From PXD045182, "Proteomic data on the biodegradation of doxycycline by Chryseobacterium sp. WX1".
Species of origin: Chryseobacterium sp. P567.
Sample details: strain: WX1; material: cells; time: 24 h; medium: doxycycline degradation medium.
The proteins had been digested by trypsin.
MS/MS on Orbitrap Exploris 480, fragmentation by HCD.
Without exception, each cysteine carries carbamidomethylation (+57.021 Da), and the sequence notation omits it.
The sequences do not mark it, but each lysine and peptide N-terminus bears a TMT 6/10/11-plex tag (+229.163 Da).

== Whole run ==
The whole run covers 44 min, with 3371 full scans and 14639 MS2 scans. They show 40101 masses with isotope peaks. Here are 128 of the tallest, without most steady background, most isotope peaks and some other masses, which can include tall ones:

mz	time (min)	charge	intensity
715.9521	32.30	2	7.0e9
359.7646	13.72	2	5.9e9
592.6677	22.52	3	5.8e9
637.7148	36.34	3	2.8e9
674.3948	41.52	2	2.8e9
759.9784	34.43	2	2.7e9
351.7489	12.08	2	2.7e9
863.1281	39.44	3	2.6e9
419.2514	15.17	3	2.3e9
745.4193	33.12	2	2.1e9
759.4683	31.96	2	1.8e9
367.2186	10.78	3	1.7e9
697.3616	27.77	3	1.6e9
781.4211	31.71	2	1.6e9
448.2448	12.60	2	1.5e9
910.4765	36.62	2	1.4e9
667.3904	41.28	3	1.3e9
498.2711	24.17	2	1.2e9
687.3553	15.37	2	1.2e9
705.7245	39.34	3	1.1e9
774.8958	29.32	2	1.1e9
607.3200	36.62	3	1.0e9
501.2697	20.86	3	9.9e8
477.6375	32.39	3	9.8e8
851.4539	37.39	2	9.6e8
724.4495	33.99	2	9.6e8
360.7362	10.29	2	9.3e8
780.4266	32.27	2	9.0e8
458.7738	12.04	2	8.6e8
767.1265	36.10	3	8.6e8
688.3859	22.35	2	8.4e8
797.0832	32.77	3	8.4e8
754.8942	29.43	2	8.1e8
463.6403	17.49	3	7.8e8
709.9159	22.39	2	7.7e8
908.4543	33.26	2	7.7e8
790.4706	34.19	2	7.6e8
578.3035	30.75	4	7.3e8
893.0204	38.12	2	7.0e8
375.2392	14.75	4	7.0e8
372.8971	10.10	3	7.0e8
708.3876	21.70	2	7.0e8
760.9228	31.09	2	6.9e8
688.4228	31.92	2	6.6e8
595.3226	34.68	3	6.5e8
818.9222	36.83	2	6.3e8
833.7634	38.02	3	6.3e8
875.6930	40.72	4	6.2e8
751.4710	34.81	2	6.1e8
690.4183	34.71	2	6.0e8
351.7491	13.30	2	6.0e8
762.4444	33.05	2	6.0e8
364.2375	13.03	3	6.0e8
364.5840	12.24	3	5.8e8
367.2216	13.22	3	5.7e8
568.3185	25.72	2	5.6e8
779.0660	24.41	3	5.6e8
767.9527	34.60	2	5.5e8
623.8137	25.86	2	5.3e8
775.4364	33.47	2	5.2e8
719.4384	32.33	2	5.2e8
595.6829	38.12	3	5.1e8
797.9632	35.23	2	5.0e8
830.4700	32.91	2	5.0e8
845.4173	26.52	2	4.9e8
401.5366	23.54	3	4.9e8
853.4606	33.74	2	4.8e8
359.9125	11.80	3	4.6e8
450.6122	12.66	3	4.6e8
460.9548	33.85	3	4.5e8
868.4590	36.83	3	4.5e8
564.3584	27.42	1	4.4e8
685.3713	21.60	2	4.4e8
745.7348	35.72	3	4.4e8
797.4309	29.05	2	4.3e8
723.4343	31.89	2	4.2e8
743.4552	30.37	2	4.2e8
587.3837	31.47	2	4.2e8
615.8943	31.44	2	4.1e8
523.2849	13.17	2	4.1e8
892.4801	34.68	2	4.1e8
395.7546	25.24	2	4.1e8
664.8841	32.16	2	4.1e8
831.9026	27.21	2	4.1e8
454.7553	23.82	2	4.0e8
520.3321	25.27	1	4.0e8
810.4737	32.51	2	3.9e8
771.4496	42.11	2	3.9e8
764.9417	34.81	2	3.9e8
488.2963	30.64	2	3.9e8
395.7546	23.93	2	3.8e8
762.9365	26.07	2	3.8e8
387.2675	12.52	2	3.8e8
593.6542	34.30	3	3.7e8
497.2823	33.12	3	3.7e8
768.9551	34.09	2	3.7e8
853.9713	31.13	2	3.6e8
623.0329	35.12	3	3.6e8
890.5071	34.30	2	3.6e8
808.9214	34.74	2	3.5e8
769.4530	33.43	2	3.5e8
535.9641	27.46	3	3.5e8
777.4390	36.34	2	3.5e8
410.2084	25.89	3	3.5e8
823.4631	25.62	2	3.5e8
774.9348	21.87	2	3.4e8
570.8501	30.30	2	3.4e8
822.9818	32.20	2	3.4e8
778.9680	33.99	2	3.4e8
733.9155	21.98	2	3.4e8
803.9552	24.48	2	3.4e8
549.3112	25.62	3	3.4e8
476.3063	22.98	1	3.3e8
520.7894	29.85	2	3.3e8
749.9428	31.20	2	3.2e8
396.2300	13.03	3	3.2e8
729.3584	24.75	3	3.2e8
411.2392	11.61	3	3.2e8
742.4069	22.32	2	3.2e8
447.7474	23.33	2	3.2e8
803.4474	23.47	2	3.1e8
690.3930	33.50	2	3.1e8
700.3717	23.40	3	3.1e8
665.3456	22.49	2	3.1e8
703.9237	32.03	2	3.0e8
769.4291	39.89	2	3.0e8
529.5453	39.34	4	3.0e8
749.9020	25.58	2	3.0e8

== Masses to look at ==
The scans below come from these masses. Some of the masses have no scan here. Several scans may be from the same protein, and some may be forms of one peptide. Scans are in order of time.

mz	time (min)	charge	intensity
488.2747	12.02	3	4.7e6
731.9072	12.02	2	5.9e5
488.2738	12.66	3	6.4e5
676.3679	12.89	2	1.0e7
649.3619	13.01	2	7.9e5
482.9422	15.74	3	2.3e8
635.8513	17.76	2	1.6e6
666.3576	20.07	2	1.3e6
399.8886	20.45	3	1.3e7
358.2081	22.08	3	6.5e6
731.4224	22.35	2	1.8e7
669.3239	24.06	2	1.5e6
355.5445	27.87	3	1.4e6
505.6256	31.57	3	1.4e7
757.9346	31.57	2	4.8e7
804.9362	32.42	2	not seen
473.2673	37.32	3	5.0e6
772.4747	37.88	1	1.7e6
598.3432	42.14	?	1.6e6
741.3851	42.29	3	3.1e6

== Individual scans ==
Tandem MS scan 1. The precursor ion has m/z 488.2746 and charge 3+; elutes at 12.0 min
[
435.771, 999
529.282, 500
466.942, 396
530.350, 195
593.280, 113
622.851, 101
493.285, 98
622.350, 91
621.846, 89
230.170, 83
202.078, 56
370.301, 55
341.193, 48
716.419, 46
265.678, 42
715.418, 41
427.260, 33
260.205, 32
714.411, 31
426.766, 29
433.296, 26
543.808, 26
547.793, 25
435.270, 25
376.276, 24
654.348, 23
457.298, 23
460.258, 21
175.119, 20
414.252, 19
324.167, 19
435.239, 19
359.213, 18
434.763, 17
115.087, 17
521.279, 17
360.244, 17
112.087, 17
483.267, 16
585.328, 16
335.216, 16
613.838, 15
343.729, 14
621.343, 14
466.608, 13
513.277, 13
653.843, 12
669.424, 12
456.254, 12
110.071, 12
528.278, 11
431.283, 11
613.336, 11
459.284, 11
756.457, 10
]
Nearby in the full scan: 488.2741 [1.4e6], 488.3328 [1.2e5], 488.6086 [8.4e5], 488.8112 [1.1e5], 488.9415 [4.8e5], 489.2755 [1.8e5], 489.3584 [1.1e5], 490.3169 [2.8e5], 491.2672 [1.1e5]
Interpretation: M(+15.99)TDPSRPGK
Confidence in the match: 99%
Other possibilities: n/a
Protein: DUF1579 domain-containing protein (EU348_19245, A0A411DS50, Chryseobacterium indologenes)
Assignments: [(112.087, "imm R-NH3"), (230.170, "intact tag"), (265.678, "y3^2"), (335.216, "y4-NH3^2"), (341.193, "int(PSR)"), (343.729, "y4^2"), (376.276, "y1"), (414.252, "b2-CH4SO"), (426.766, "y6-H2O^2"), (427.260, "y6-NH3^2"), (433.296, "y2"), (435.771, "y6^2"), (466.942, "parent-CH4SO^3"), (493.285, "y7^2"), (529.282, "b3-CH4SO"), (530.350, "y3"), (543.808, "y8^2"), (593.280, "b3"), (669.424, "y4-NH3"), (756.457, "y5-NH3")]

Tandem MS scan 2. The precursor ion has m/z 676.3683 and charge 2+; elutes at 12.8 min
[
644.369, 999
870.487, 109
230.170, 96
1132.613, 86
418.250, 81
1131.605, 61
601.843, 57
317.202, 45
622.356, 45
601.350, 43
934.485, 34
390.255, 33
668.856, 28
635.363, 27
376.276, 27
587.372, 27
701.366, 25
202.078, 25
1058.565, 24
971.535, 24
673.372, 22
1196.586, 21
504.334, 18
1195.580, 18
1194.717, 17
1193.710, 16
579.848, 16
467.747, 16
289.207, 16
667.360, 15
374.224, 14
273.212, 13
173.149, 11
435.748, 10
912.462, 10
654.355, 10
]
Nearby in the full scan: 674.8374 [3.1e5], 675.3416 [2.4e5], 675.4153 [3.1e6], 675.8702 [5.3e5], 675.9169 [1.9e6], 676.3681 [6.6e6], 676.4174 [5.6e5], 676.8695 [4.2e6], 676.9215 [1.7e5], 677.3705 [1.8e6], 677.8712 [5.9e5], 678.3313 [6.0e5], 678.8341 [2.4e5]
Interpretation: STPGEM(+15.99)QK
Confidence in the match: 80%
Other possibilities: anything else (20%)
Protein: DUF1579 domain-containing protein (EU348_19245, A0A411DS50, Chryseobacterium indologenes), if the peptide is right
Assignments: [(230.170, "intact tag"), (289.207, "a1"), (317.202, "b1"), (376.276, "y1"), (390.255, "a2"), (418.250, "b2"), (435.748, "y6-CH4SO^2"), (467.747, "y6^2"), (504.334, "y2"), (587.372, "y3-CH4SO"), (644.369, "parent-CH4SO^2"), (667.360, "parent-H2O^2"), (673.372, "a5"), (701.366, "b5"), (870.487, "y6-CH4SO"), (912.462, "b7-CH4SO"), (934.485, "y6"), (971.535, "y7-CH4SO")]

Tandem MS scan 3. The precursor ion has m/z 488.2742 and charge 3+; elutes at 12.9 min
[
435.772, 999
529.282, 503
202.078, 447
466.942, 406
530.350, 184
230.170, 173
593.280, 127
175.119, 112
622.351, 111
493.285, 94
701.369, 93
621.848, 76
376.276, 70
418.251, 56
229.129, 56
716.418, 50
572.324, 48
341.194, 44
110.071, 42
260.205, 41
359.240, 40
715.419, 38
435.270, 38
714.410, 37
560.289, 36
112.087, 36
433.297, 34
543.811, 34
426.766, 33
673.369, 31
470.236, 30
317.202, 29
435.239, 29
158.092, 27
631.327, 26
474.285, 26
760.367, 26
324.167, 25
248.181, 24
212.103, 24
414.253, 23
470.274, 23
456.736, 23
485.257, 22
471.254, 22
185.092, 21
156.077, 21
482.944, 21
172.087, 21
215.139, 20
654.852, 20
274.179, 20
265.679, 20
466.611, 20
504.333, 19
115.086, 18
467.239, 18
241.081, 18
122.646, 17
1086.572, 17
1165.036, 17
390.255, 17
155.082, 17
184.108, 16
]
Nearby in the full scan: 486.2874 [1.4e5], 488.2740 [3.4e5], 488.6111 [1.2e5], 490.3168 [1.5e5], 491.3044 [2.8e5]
The same precursor as scan 1. Shared peaks include scan 1's b3, y1, y2, y3, y3^2, y6^2, y7^2 and y8^2.
Interpretation: M(+15.99)TDPSRPGK
Confidence in the match: 98%
Other possibilities: n/a
Protein: DUF1579 domain-containing protein (EU348_19245, A0A411DS50, Chryseobacterium indologenes)
Assignments: [(112.087, "imm R-NH3"), (230.170, "intact tag"), (265.679, "y3^2"), (341.194, "int(PSR)"), (376.276, "y1"), (414.253, "b2-CH4SO"), (426.766, "y6-H2O^2"), (433.297, "y2"), (435.772, "y6^2"), (466.942, "parent-CH4SO^3"), (467.239, "b6^2"), (493.285, "y7^2"), (529.282, "b3-CH4SO"), (530.350, "y3"), (543.811, "y8^2"), (593.280, "b3")]

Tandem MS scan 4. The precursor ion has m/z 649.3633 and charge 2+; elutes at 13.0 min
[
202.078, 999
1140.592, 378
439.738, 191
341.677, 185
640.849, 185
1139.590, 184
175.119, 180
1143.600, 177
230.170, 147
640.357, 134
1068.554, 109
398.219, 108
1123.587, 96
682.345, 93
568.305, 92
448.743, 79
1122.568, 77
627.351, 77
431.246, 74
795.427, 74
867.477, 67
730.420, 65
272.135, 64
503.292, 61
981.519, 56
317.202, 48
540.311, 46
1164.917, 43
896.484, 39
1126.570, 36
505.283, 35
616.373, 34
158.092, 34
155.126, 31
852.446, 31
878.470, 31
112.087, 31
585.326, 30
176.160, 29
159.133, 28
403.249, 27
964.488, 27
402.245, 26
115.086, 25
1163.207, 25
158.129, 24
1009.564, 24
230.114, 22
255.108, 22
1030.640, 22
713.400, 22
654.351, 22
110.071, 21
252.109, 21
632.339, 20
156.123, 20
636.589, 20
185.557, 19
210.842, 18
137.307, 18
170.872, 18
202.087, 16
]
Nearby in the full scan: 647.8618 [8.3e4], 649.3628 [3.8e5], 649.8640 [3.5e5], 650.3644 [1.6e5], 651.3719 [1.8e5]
Interpretation: SNHNLTLNR
Confidence in the match: 99%
Other possibilities: n/a
Protein: Bacterial surface antigen (D15) domain-containing protein (EG352_11865, A0AAD1DV29, Chryseobacterium indologenes)
Assignments: [(110.071, "imm H"), (112.087, "imm R-NH3"), (158.092, "y1-NH3"), (175.119, "y1"), (230.170, "intact tag"), (252.109, "int(NH)"), (272.135, "y2-NH3"), (317.202, "b1"), (341.677, "b4^2"), (398.219, "b5^2"), (402.245, "y3"), (403.249, "a2"), (431.246, "b2"), (439.738, "b6-H2O^2"), (448.743, "b6^2"), (503.292, "y4"), (505.283, "b7^2"), (540.311, "a3"), (568.305, "b3"), (616.373, "y5"), (640.357, "parent-H2O^2"), (640.849, "parent-NH3^2"), (654.351, "a4"), (682.345, "b4"), (713.400, "y6-NH3"), (730.420, "y6"), (795.427, "b5"), (867.477, "y7"), (878.470, "b6-H2O"), (896.484, "b6"), (964.488, "y8-NH3"), (981.519, "y8"), (1009.564, "b7")]

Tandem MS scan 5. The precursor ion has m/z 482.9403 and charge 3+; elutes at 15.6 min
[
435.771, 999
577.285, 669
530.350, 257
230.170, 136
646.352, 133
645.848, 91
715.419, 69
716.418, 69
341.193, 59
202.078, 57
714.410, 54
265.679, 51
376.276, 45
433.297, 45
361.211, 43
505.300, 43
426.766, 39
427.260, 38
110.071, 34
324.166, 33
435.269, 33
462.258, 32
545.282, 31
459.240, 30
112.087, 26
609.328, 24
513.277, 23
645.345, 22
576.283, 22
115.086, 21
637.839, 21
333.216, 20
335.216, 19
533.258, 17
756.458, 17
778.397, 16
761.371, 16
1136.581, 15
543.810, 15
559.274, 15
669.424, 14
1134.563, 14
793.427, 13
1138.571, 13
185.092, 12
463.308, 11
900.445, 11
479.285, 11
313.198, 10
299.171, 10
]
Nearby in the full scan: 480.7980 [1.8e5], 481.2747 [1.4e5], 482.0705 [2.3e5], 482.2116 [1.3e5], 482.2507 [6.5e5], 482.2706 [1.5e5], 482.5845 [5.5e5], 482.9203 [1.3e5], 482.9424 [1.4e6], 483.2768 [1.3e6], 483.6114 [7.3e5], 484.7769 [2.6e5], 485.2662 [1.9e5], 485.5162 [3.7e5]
Compared with scan 3, the neutral mass is about 16.00 Da lighter. Recurring here: that scan's y1, y2, y3, y3^2, y6^2 and y8^2. Shifted by that mass, divided by the ion's charge: scan 3's b3 to 577.285, b6^2 to 459.240.
Interpretation: MTDPSRPGK
Confidence in the match: 90%
Other possibilities: n/a
Protein: DUF1579 domain-containing protein (EU348_19245, A0A411DS50, Chryseobacterium indologenes)
Assignments: [(112.087, "imm R-NH3"), (185.092, "int(PS)"), (230.170, "intact tag"), (265.679, "y3^2"), (333.216, "a1"), (335.216, "y4-NH3^2"), (341.193, "int(PSR)"), (361.211, "b1"), (376.276, "y1"), (426.766, "y6-H2O^2"), (427.260, "y6-NH3^2"), (433.297, "y2"), (435.771, "y6^2"), (459.240, "b6^2"), (462.258, "b2"), (530.350, "y3"), (543.810, "y8^2"), (559.274, "b3-H2O"), (577.285, "b3"), (669.424, "y4-NH3"), (756.458, "y5-NH3"), (761.371, "b5"), (900.445, "b6-NH3")]

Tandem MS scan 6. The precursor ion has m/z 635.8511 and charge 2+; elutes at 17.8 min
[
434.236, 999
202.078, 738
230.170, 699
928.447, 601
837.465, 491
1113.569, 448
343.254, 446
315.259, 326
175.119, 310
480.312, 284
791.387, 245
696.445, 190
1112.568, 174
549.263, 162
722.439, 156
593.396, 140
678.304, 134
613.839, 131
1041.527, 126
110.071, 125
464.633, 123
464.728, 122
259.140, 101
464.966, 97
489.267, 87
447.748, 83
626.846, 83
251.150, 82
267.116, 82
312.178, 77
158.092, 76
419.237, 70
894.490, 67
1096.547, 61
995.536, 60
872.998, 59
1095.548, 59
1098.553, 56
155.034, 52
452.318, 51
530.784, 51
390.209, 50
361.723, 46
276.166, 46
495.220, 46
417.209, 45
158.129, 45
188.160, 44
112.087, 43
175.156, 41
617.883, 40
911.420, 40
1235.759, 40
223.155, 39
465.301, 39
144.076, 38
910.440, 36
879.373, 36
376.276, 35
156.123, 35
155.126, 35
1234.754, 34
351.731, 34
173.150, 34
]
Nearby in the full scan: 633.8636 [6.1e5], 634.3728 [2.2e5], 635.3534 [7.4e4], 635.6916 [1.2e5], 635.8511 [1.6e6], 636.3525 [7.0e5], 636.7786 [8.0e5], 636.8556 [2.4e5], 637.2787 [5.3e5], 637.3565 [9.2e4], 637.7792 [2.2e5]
Interpretation: IHLEDGTTR
Confidence in the match: 99%
Other possibilities: n/a
Protein: Alpha-mannosidase (EU348_04795, A0A411DJM3, Chryseobacterium indologenes)
Assignments: [(110.071, "imm H"), (112.087, "imm R-NH3"), (158.092, "y1-NH3"), (175.119, "y1"), (223.155, "int(HL-CO)"), (230.170, "intact tag"), (251.150, "int(HL)"), (259.140, "y2-NH3"), (276.166, "y2"), (315.259, "a1"), (343.254, "b1"), (361.723, "b4^2"), (417.209, "y4-NH3"), (419.237, "b5^2"), (434.236, "y4"), (447.748, "b6^2"), (452.318, "a2"), (464.728, "y8^2"), (480.312, "b2"), (489.267, "b7-H2O^2"), (495.220, "int(HLED)"), (549.263, "y5"), (593.396, "b3"), (626.846, "parent-H2O^2"), (678.304, "y6"), (722.439, "b4"), (791.387, "y7"), (837.465, "b5"), (894.490, "b6"), (910.440, "y8-H2O"), (911.420, "y8-NH3"), (928.447, "y8"), (995.536, "b7")]

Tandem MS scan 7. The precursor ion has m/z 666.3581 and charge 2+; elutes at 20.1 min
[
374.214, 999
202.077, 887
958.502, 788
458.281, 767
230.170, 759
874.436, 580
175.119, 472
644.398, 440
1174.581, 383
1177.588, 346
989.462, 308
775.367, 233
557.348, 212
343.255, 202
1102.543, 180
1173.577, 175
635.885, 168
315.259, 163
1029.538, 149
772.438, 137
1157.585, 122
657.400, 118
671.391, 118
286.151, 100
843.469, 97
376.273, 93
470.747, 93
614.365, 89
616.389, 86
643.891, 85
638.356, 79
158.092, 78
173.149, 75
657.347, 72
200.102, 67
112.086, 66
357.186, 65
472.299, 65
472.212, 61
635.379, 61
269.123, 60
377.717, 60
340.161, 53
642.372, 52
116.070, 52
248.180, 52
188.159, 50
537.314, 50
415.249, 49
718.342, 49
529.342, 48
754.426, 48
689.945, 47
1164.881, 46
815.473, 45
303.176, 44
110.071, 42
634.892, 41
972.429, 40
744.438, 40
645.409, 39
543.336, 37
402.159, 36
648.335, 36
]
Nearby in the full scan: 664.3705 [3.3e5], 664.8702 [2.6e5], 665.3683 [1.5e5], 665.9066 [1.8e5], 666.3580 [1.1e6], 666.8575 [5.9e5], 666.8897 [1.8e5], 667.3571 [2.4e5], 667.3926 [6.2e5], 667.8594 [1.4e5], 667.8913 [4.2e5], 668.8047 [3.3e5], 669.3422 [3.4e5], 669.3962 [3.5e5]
Interpretation: LDVGGTADAQR
Confidence in the match: 99%
Other possibilities: n/a
Protein: Succinate--CoA ligase [ADP-forming] subunit beta (sucC, A0A411DKH7, Chryseobacterium indologenes)
Assignments: [(112.086, "imm R-NH3"), (158.092, "y1-NH3"), (175.119, "y1"), (200.102, "int(AQ)"), (230.170, "intact tag"), (286.151, "y2-NH3"), (303.176, "y2"), (315.259, "a1"), (343.255, "b1"), (357.186, "y3-NH3"), (374.214, "y3"), (458.281, "b2"), (472.212, "y4-NH3"), (557.348, "b3"), (614.365, "b4"), (657.347, "parent-H2O^2"), (671.391, "b5"), (718.342, "y7"), (744.438, "a6"), (754.426, "b6-H2O"), (772.438, "b6"), (775.367, "y8"), (843.469, "b7"), (874.436, "y9"), (958.502, "b8"), (972.429, "y10-NH3"), (989.462, "y10"), (1029.538, "b9")]

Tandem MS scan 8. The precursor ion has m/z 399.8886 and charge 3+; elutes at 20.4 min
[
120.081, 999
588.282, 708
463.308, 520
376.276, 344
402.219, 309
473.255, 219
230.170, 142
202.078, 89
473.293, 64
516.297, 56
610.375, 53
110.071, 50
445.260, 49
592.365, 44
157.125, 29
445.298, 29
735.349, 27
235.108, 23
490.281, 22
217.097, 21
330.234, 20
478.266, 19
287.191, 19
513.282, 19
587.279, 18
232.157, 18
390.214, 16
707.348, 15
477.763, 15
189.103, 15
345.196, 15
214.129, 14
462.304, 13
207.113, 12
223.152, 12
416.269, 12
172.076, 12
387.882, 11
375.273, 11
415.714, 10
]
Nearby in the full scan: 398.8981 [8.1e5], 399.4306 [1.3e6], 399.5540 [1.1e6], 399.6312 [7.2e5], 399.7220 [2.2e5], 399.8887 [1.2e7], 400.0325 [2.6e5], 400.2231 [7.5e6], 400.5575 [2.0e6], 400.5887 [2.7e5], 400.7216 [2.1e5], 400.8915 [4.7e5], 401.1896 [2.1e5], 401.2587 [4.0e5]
Interpretation: GDADFSK
Confidence in the match: 85%
Other possibilities: anything else (15%)
Protein: G-D-S-L family lipolytic protein (EU348_18175, A0A411DRJ9, Chryseobacterium indologenes)
Assignments: [(120.081, "imm F"), (207.113, "int(FS-CO)"), (217.097, "int(FS-H2O)"), (223.152, "y2-H2O^2"), (230.170, "intact tag"), (232.157, "y2^2"), (235.108, "int(FS)"), (287.191, "b1"), (376.276, "y1"), (390.214, "y5-NH3^2"), (402.219, "b2"), (445.260, "a3"), (445.298, "y2-H2O"), (463.308, "y2"), (473.255, "b3"), (588.282, "b4"), (592.365, "y3-H2O"), (610.375, "y3"), (735.349, "b5")]

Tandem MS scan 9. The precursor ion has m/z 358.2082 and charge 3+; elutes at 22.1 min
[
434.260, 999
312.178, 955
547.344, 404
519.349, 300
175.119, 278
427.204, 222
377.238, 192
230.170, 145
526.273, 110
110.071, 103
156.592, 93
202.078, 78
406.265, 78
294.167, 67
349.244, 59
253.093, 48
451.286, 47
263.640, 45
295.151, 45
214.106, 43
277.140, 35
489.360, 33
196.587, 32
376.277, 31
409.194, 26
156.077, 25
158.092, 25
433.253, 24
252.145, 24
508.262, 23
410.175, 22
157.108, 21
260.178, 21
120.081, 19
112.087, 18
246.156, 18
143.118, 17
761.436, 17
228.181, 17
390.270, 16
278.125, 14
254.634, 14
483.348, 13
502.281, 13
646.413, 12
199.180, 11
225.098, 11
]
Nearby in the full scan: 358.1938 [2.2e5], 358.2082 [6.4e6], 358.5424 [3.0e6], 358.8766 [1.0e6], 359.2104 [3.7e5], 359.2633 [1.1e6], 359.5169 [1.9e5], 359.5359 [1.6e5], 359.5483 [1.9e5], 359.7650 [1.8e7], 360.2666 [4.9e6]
Interpretation: FGIVN(+0.98)HR
Confidence in the match: 99%
Other possibilities: n/a
Protein: ROK family protein (EG352_14400, A0AAD0YXT2, Chryseobacterium indologenes)
Assignments: [(110.071, "imm H"), (112.087, "imm R-NH3"), (120.081, "imm F"), (156.592, "y2^2"), (157.108, "y1-H2O"), (158.092, "y1-NH3"), (175.119, "y1"), (214.106, "y3^2"), (225.098, "int(N(+0.98)H-CO)"), (230.170, "intact tag"), (253.093, "int(N(+0.98)H)"), (263.640, "y4^2"), (294.167, "y2-H2O"), (295.151, "y2-NH3"), (312.178, "y2"), (349.244, "a1"), (377.238, "b1"), (406.265, "a2"), (409.194, "y3-H2O"), (410.175, "y3-NH3"), (427.204, "y3"), (434.260, "b2"), (508.262, "y4-H2O"), (519.349, "a3"), (526.273, "y4"), (547.344, "b3"), (646.413, "b4"), (761.436, "b5")]

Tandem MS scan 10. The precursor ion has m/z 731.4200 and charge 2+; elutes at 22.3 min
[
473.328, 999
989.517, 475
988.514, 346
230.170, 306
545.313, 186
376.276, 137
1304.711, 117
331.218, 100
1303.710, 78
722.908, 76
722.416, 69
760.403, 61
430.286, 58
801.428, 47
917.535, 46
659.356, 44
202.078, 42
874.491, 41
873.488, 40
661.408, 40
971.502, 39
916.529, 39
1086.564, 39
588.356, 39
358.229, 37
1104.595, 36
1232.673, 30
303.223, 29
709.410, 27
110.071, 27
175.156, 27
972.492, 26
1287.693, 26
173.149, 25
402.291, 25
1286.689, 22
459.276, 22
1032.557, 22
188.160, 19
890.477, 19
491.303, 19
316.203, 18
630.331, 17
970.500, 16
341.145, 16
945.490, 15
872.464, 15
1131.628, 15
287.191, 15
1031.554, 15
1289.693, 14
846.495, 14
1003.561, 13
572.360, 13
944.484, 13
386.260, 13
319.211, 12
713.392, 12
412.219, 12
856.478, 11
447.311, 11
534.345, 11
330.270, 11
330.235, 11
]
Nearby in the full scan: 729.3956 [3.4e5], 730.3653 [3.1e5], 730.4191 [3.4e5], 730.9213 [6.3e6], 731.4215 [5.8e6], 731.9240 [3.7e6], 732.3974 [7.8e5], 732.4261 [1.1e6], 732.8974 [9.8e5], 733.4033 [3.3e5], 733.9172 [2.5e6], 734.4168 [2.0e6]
Interpretation: TVDNTIDPK via the M+1 peak
Confidence in the match: 99%
Other possibilities: n/a
Protein: Alpha-mannosidase (EU348_04795, A0A411DJM3, Chryseobacterium indologenes)
Assignments: [(230.170, "intact tag"), (303.223, "a1"), (331.218, "b1"), (376.276, "y1"), (402.291, "a2"), (430.286, "b2"), (473.328, "y2"), (545.313, "b3"), (588.356, "y3"), (659.356, "b4"), (760.403, "b5"), (873.488, "b6"), (874.491, "b6 13C"), (916.529, "y6"), (917.535, "y6 13C"), (970.500, "b7-H2O"), (971.502, "b7-H2O 13C"), (988.514, "b7"), (989.517, "b7 13C"), (1031.554, "y7"), (1032.557, "y7 13C")]

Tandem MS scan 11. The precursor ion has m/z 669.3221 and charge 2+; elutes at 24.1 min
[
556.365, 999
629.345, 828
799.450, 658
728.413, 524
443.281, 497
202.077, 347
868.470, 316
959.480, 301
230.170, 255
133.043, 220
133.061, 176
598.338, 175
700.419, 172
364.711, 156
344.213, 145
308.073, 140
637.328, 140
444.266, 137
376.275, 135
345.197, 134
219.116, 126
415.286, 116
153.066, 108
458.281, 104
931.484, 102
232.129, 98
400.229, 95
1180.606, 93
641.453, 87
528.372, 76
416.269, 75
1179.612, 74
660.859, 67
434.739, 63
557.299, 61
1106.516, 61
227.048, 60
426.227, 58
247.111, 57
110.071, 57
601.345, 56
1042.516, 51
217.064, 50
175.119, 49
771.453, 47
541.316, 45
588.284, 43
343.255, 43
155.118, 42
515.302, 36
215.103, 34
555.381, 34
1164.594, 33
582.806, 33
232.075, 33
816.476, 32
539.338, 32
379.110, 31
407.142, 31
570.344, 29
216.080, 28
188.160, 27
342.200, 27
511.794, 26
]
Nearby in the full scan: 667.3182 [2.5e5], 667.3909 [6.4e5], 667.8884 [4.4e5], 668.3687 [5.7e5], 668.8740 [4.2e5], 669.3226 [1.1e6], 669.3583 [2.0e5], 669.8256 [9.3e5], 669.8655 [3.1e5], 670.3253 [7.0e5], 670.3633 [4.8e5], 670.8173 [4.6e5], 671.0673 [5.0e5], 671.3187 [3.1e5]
Interpretation: LDGNVACM(+15.99)VN
Confidence in the match: 99%
Other possibilities: n/a
Protein: Succinate--CoA ligase [ADP-forming] subunit beta (sucC, A0A411DKH7, Chryseobacterium indologenes)
Assignments: [(133.043, "imm C(cam)"), (133.061, "y1"), (215.103, "y2-NH3"), (230.170, "intact tag"), (232.129, "y2"), (343.255, "b1"), (379.110, "int(ACM(+15.99))"), (407.142, "int(CM(+15.99)V)"), (458.281, "b2"), (515.302, "b3"), (601.345, "a4"), (629.345, "b4"), (637.328, "parent-CH4SO^2"), (700.419, "a5"), (728.413, "b5"), (771.453, "a6"), (799.450, "b6"), (931.484, "a7"), (959.480, "b7"), (1042.516, "b8-CH4SO"), (1106.516, "b8")]

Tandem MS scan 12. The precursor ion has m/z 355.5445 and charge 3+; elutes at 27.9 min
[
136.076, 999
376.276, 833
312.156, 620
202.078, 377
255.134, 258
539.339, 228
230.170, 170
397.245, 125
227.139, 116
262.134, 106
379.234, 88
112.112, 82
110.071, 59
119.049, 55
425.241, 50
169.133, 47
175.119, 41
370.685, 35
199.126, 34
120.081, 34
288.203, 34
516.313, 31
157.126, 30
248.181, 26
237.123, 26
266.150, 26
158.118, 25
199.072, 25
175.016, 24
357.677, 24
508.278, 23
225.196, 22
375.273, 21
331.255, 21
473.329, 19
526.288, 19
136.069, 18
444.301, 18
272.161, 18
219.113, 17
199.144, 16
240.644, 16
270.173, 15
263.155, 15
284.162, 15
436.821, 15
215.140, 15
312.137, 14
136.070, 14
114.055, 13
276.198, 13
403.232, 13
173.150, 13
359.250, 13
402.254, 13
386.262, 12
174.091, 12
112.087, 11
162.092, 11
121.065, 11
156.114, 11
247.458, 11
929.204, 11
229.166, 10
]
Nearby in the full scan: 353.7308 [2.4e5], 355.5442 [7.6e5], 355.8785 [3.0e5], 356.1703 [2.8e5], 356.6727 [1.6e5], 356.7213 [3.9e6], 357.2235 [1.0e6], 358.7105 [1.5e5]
Interpretation: no peptide assigned

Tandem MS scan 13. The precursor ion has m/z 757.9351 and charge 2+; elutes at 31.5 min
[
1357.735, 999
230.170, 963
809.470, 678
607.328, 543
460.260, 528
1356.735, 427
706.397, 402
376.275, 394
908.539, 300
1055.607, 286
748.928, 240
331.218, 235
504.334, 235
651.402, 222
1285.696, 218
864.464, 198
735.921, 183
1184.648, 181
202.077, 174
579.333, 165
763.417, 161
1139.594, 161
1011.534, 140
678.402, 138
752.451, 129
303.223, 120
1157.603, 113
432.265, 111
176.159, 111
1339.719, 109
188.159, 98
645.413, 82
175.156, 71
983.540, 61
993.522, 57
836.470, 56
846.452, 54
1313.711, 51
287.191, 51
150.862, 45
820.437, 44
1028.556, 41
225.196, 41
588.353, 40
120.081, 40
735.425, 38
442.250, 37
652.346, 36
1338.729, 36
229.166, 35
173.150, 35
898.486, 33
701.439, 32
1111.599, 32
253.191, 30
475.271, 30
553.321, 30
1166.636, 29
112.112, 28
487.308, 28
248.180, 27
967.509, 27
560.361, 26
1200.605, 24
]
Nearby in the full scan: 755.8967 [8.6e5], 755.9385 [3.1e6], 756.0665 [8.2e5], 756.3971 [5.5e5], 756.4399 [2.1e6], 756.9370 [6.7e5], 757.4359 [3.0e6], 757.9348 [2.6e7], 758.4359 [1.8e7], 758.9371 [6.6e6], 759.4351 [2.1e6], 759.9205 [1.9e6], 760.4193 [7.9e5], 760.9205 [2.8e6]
Interpretation: TEFVGTFQK
Confidence in the match: 99%
Other possibilities: n/a
Protein: Ribonuclease R (rnr, A0A411DS81, Chryseobacterium indologenes)
Assignments: [(120.081, "imm F"), (230.170, "intact tag"), (303.223, "a1"), (331.218, "b1"), (376.275, "y1"), (432.265, "a2"), (442.250, "b2-H2O"), (460.260, "b2"), (487.308, "y2-NH3"), (504.334, "y2"), (579.333, "a3"), (607.328, "b3"), (651.402, "y3"), (678.402, "a4"), (706.397, "b4"), (735.425, "y4-NH3"), (748.928, "parent-H2O^2"), (752.451, "y4"), (763.417, "b5"), (809.470, "y5"), (836.470, "a6"), (846.452, "b6-H2O"), (864.464, "b6"), (908.539, "y6"), (983.540, "a7"), (993.522, "b7-H2O"), (1011.534, "b7"), (1055.607, "y7"), (1111.599, "a8"), (1139.594, "b8"), (1166.636, "y8-H2O"), (1184.648, "y8")]

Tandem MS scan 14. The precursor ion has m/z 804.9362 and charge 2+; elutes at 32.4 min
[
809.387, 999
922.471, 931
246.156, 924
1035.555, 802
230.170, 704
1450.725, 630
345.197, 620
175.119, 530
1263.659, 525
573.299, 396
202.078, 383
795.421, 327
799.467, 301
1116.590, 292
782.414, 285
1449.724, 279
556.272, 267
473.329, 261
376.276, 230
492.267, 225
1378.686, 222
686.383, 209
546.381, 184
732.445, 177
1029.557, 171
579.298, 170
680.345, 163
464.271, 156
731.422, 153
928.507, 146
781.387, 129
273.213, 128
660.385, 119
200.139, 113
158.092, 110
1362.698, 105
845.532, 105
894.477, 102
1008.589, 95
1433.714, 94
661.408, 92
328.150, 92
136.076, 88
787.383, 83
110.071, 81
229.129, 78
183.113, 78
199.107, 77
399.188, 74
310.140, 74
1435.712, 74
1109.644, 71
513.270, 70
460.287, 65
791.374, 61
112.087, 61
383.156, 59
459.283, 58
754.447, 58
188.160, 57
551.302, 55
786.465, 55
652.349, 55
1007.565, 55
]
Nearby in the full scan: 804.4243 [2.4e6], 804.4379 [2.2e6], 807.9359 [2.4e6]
Interpretation: DFSTEILPTEAR via the M+1 peak
Confidence in the match: 90%
Other possibilities: n/a
Protein: Alpha-mannosidase (EU348_04795, A0A411DJM3, Chryseobacterium indologenes)
Assignments: [(112.087, "imm R-NH3"), (158.092, "y1-NH3"), (175.119, "y1"), (199.107, "int(PT)"), (229.129, "y2-NH3"), (230.170, "intact tag"), (246.156, "y2"), (310.140, "int(PTE-H2O)"), (328.150, "int(PTE)"), (345.197, "b1"), (399.188, "int(PTEA)"), (464.271, "a2"), (492.267, "b2"), (551.302, "a3"), (556.272, "y5-NH3"), (573.299, "y5"), (579.298, "b3"), (652.349, "a4"), (680.345, "b4"), (686.383, "y6"), (781.387, "a5"), (791.374, "b5-H2O"), (795.421, "parent-H2O^2"), (799.467, "y7"), (809.387, "b5"), (894.477, "a6"), (922.471, "b6"), (928.507, "y8"), (1007.565, "a7"), (1029.557, "y9"), (1035.555, "b7"), (1116.590, "y10"), (1263.659, "y11"), (1362.698, "b10")]

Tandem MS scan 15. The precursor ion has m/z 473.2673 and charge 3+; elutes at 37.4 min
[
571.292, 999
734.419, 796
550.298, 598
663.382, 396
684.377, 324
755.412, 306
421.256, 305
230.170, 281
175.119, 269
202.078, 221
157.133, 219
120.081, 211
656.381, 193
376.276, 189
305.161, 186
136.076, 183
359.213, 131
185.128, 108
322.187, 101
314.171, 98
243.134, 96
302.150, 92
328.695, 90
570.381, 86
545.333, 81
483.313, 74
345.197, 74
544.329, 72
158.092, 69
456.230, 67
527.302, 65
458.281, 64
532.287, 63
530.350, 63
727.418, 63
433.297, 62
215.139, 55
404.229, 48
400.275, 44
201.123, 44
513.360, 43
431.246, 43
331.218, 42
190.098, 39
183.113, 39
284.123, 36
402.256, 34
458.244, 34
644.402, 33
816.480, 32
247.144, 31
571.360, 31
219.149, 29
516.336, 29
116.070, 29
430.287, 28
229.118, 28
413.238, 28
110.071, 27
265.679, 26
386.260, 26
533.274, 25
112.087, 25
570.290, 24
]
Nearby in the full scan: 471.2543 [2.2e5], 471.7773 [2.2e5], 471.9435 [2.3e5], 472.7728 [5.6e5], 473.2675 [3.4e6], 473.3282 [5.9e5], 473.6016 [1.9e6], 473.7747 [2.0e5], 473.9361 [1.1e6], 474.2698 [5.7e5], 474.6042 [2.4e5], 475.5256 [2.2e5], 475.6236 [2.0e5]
Interpretation: EDPIAIEVFR
Confidence in the match: 99%
Other possibilities: n/a
Protein: ROK family protein (EG352_14400, A0AAD0YXT2, Chryseobacterium indologenes)
Assignments: [(112.087, "imm R-NH3"), (120.081, "imm F"), (157.133, "int(IA-CO)"), (158.092, "y1-NH3"), (175.119, "y1"), (185.128, "int(IA)"), (201.123, "int(EV-CO)"), (215.139, "int(IE-CO)"), (219.149, "int(VF-CO)"), (229.118, "int(EV)"), (230.170, "intact tag"), (243.134, "int(IE)"), (247.144, "int(VF)"), (305.161, "y2-NH3"), (314.171, "int(AIE)"), (322.187, "y2"), (331.218, "a1"), (359.213, "b1"), (404.229, "y3-NH3"), (413.238, "int(AIEV)"), (421.256, "y3"), (456.230, "b2-H2O"), (532.287, "y4-H2O"), (533.274, "y4-NH3"), (550.298, "y4"), (571.292, "b3"), (656.381, "a4"), (663.382, "y5"), (684.377, "b4"), (727.418, "a5"), (734.419, "y6"), (755.412, "b5")]

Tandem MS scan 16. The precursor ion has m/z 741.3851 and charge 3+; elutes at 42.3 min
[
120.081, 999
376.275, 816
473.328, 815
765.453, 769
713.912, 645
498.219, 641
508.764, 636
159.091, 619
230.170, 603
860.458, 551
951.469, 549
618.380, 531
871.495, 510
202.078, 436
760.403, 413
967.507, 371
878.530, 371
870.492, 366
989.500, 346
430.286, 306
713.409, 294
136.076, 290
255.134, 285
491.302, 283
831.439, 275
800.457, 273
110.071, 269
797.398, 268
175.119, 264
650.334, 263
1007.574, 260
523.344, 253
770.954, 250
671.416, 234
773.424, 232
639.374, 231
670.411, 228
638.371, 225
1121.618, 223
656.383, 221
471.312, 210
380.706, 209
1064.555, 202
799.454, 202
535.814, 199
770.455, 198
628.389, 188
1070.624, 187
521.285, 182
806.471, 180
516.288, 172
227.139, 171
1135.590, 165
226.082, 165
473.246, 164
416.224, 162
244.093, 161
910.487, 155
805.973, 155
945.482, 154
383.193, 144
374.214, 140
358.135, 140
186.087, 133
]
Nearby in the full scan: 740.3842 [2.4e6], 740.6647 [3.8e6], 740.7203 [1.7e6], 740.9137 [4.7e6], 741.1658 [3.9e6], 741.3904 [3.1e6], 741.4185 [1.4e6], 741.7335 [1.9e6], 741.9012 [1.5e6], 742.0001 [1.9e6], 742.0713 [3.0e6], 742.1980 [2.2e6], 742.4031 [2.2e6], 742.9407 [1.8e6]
Interpretation: TVTNDANAAALGEMLFGAAR
Confidence in the match: 99%
Other possibilities: n/a
Protein: ROK family protein (EG352_14400, A0AAD0YXT2, Chryseobacterium indologenes)
Assignments: [(120.081, "imm F"), (175.119, "y1"), (230.170, "intact tag"), (374.214, "y4"), (430.286, "b2"), (521.285, "y5"), (760.403, "b5"), (831.439, "b6"), (945.482, "b7"), (951.469, "y9"), (1064.555, "y10"), (1135.590, "y11")]

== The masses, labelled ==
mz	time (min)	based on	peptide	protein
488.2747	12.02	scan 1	M(+15.99)TDPSRPGK	DUF1579 domain-containing protein (A0A411DS50)
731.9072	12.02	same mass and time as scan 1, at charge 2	M(+15.99)TDPSRPGK	DUF1579 domain-containing protein (A0A411DS50)
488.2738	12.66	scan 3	M(+15.99)TDPSRPGK	DUF1579 domain-containing protein (A0A411DS50)
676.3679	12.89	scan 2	STPGEM(+15.99)QK (uncertain)	DUF1579 domain-containing protein (A0A411DS50), if the peptide is right
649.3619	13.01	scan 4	SNHNLTLNR	Bacterial surface antigen (D15) domain-containing protein (A0AAD1DV29)
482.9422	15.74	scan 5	MTDPSRPGK	DUF1579 domain-containing protein (A0A411DS50)
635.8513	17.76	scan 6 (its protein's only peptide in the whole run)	IHLEDGTTR	Alpha-mannosidase (A0A411DJM3) (rests on one peptide)
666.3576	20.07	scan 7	LDVGGTADAQR	sucC
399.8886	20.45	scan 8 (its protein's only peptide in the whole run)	GDADFSK	G-D-S-L family lipolytic protein (A0A411DRJ9) (rests on one peptide)
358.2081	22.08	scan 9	FGIVN(+0.98)HR	ROK family protein (A0AAD0YXT2)
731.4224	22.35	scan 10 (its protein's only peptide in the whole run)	TVDNTIDPK via the M+1 peak	Alpha-mannosidase (A0A411DJM3) (rests on one peptide)
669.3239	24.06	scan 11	LDGNVACM(+15.99)VN	sucC
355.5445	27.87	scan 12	unknown	-
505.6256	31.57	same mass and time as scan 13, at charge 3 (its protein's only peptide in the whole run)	TEFVGTFQK	rnr (rests on one peptide)
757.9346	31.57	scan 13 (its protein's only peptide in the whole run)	TEFVGTFQK	rnr (rests on one peptide)
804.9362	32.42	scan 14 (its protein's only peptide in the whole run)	DFSTEILPTEAR via the M+1 peak	Alpha-mannosidase (A0A411DJM3) (rests on one peptide)
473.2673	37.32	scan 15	EDPIAIEVFR	ROK family protein (A0AAD0YXT2)
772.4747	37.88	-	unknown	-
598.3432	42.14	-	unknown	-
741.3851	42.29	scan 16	TVTNDANAAALGEMLFGAAR	ROK family protein (A0AAD0YXT2)

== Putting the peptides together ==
- Scans 6, 10 and 14: 3 peptides of Alpha-mannosidase (EU348_04795, A0A411DJM3, Chryseobacterium indologenes). These scans cover residues 658-666, 873-881 and 889-900 of its 933 residues.
- Scans 7 and 11: 2 peptides of Succinate--CoA ligase [ADP-forming] subunit beta (sucC, A0A411DKH7, Chryseobacterium indologenes). These scans cover residues 264-273 and 296-306 of its 396 residues.
- Scans 9, 15 and 16: 3 peptides of ROK family protein (EG352_14400, A0AAD0YXT2, Chryseobacterium indologenes). These scans cover residues 23-29, 114-133 and 234-243 of its 322 residues.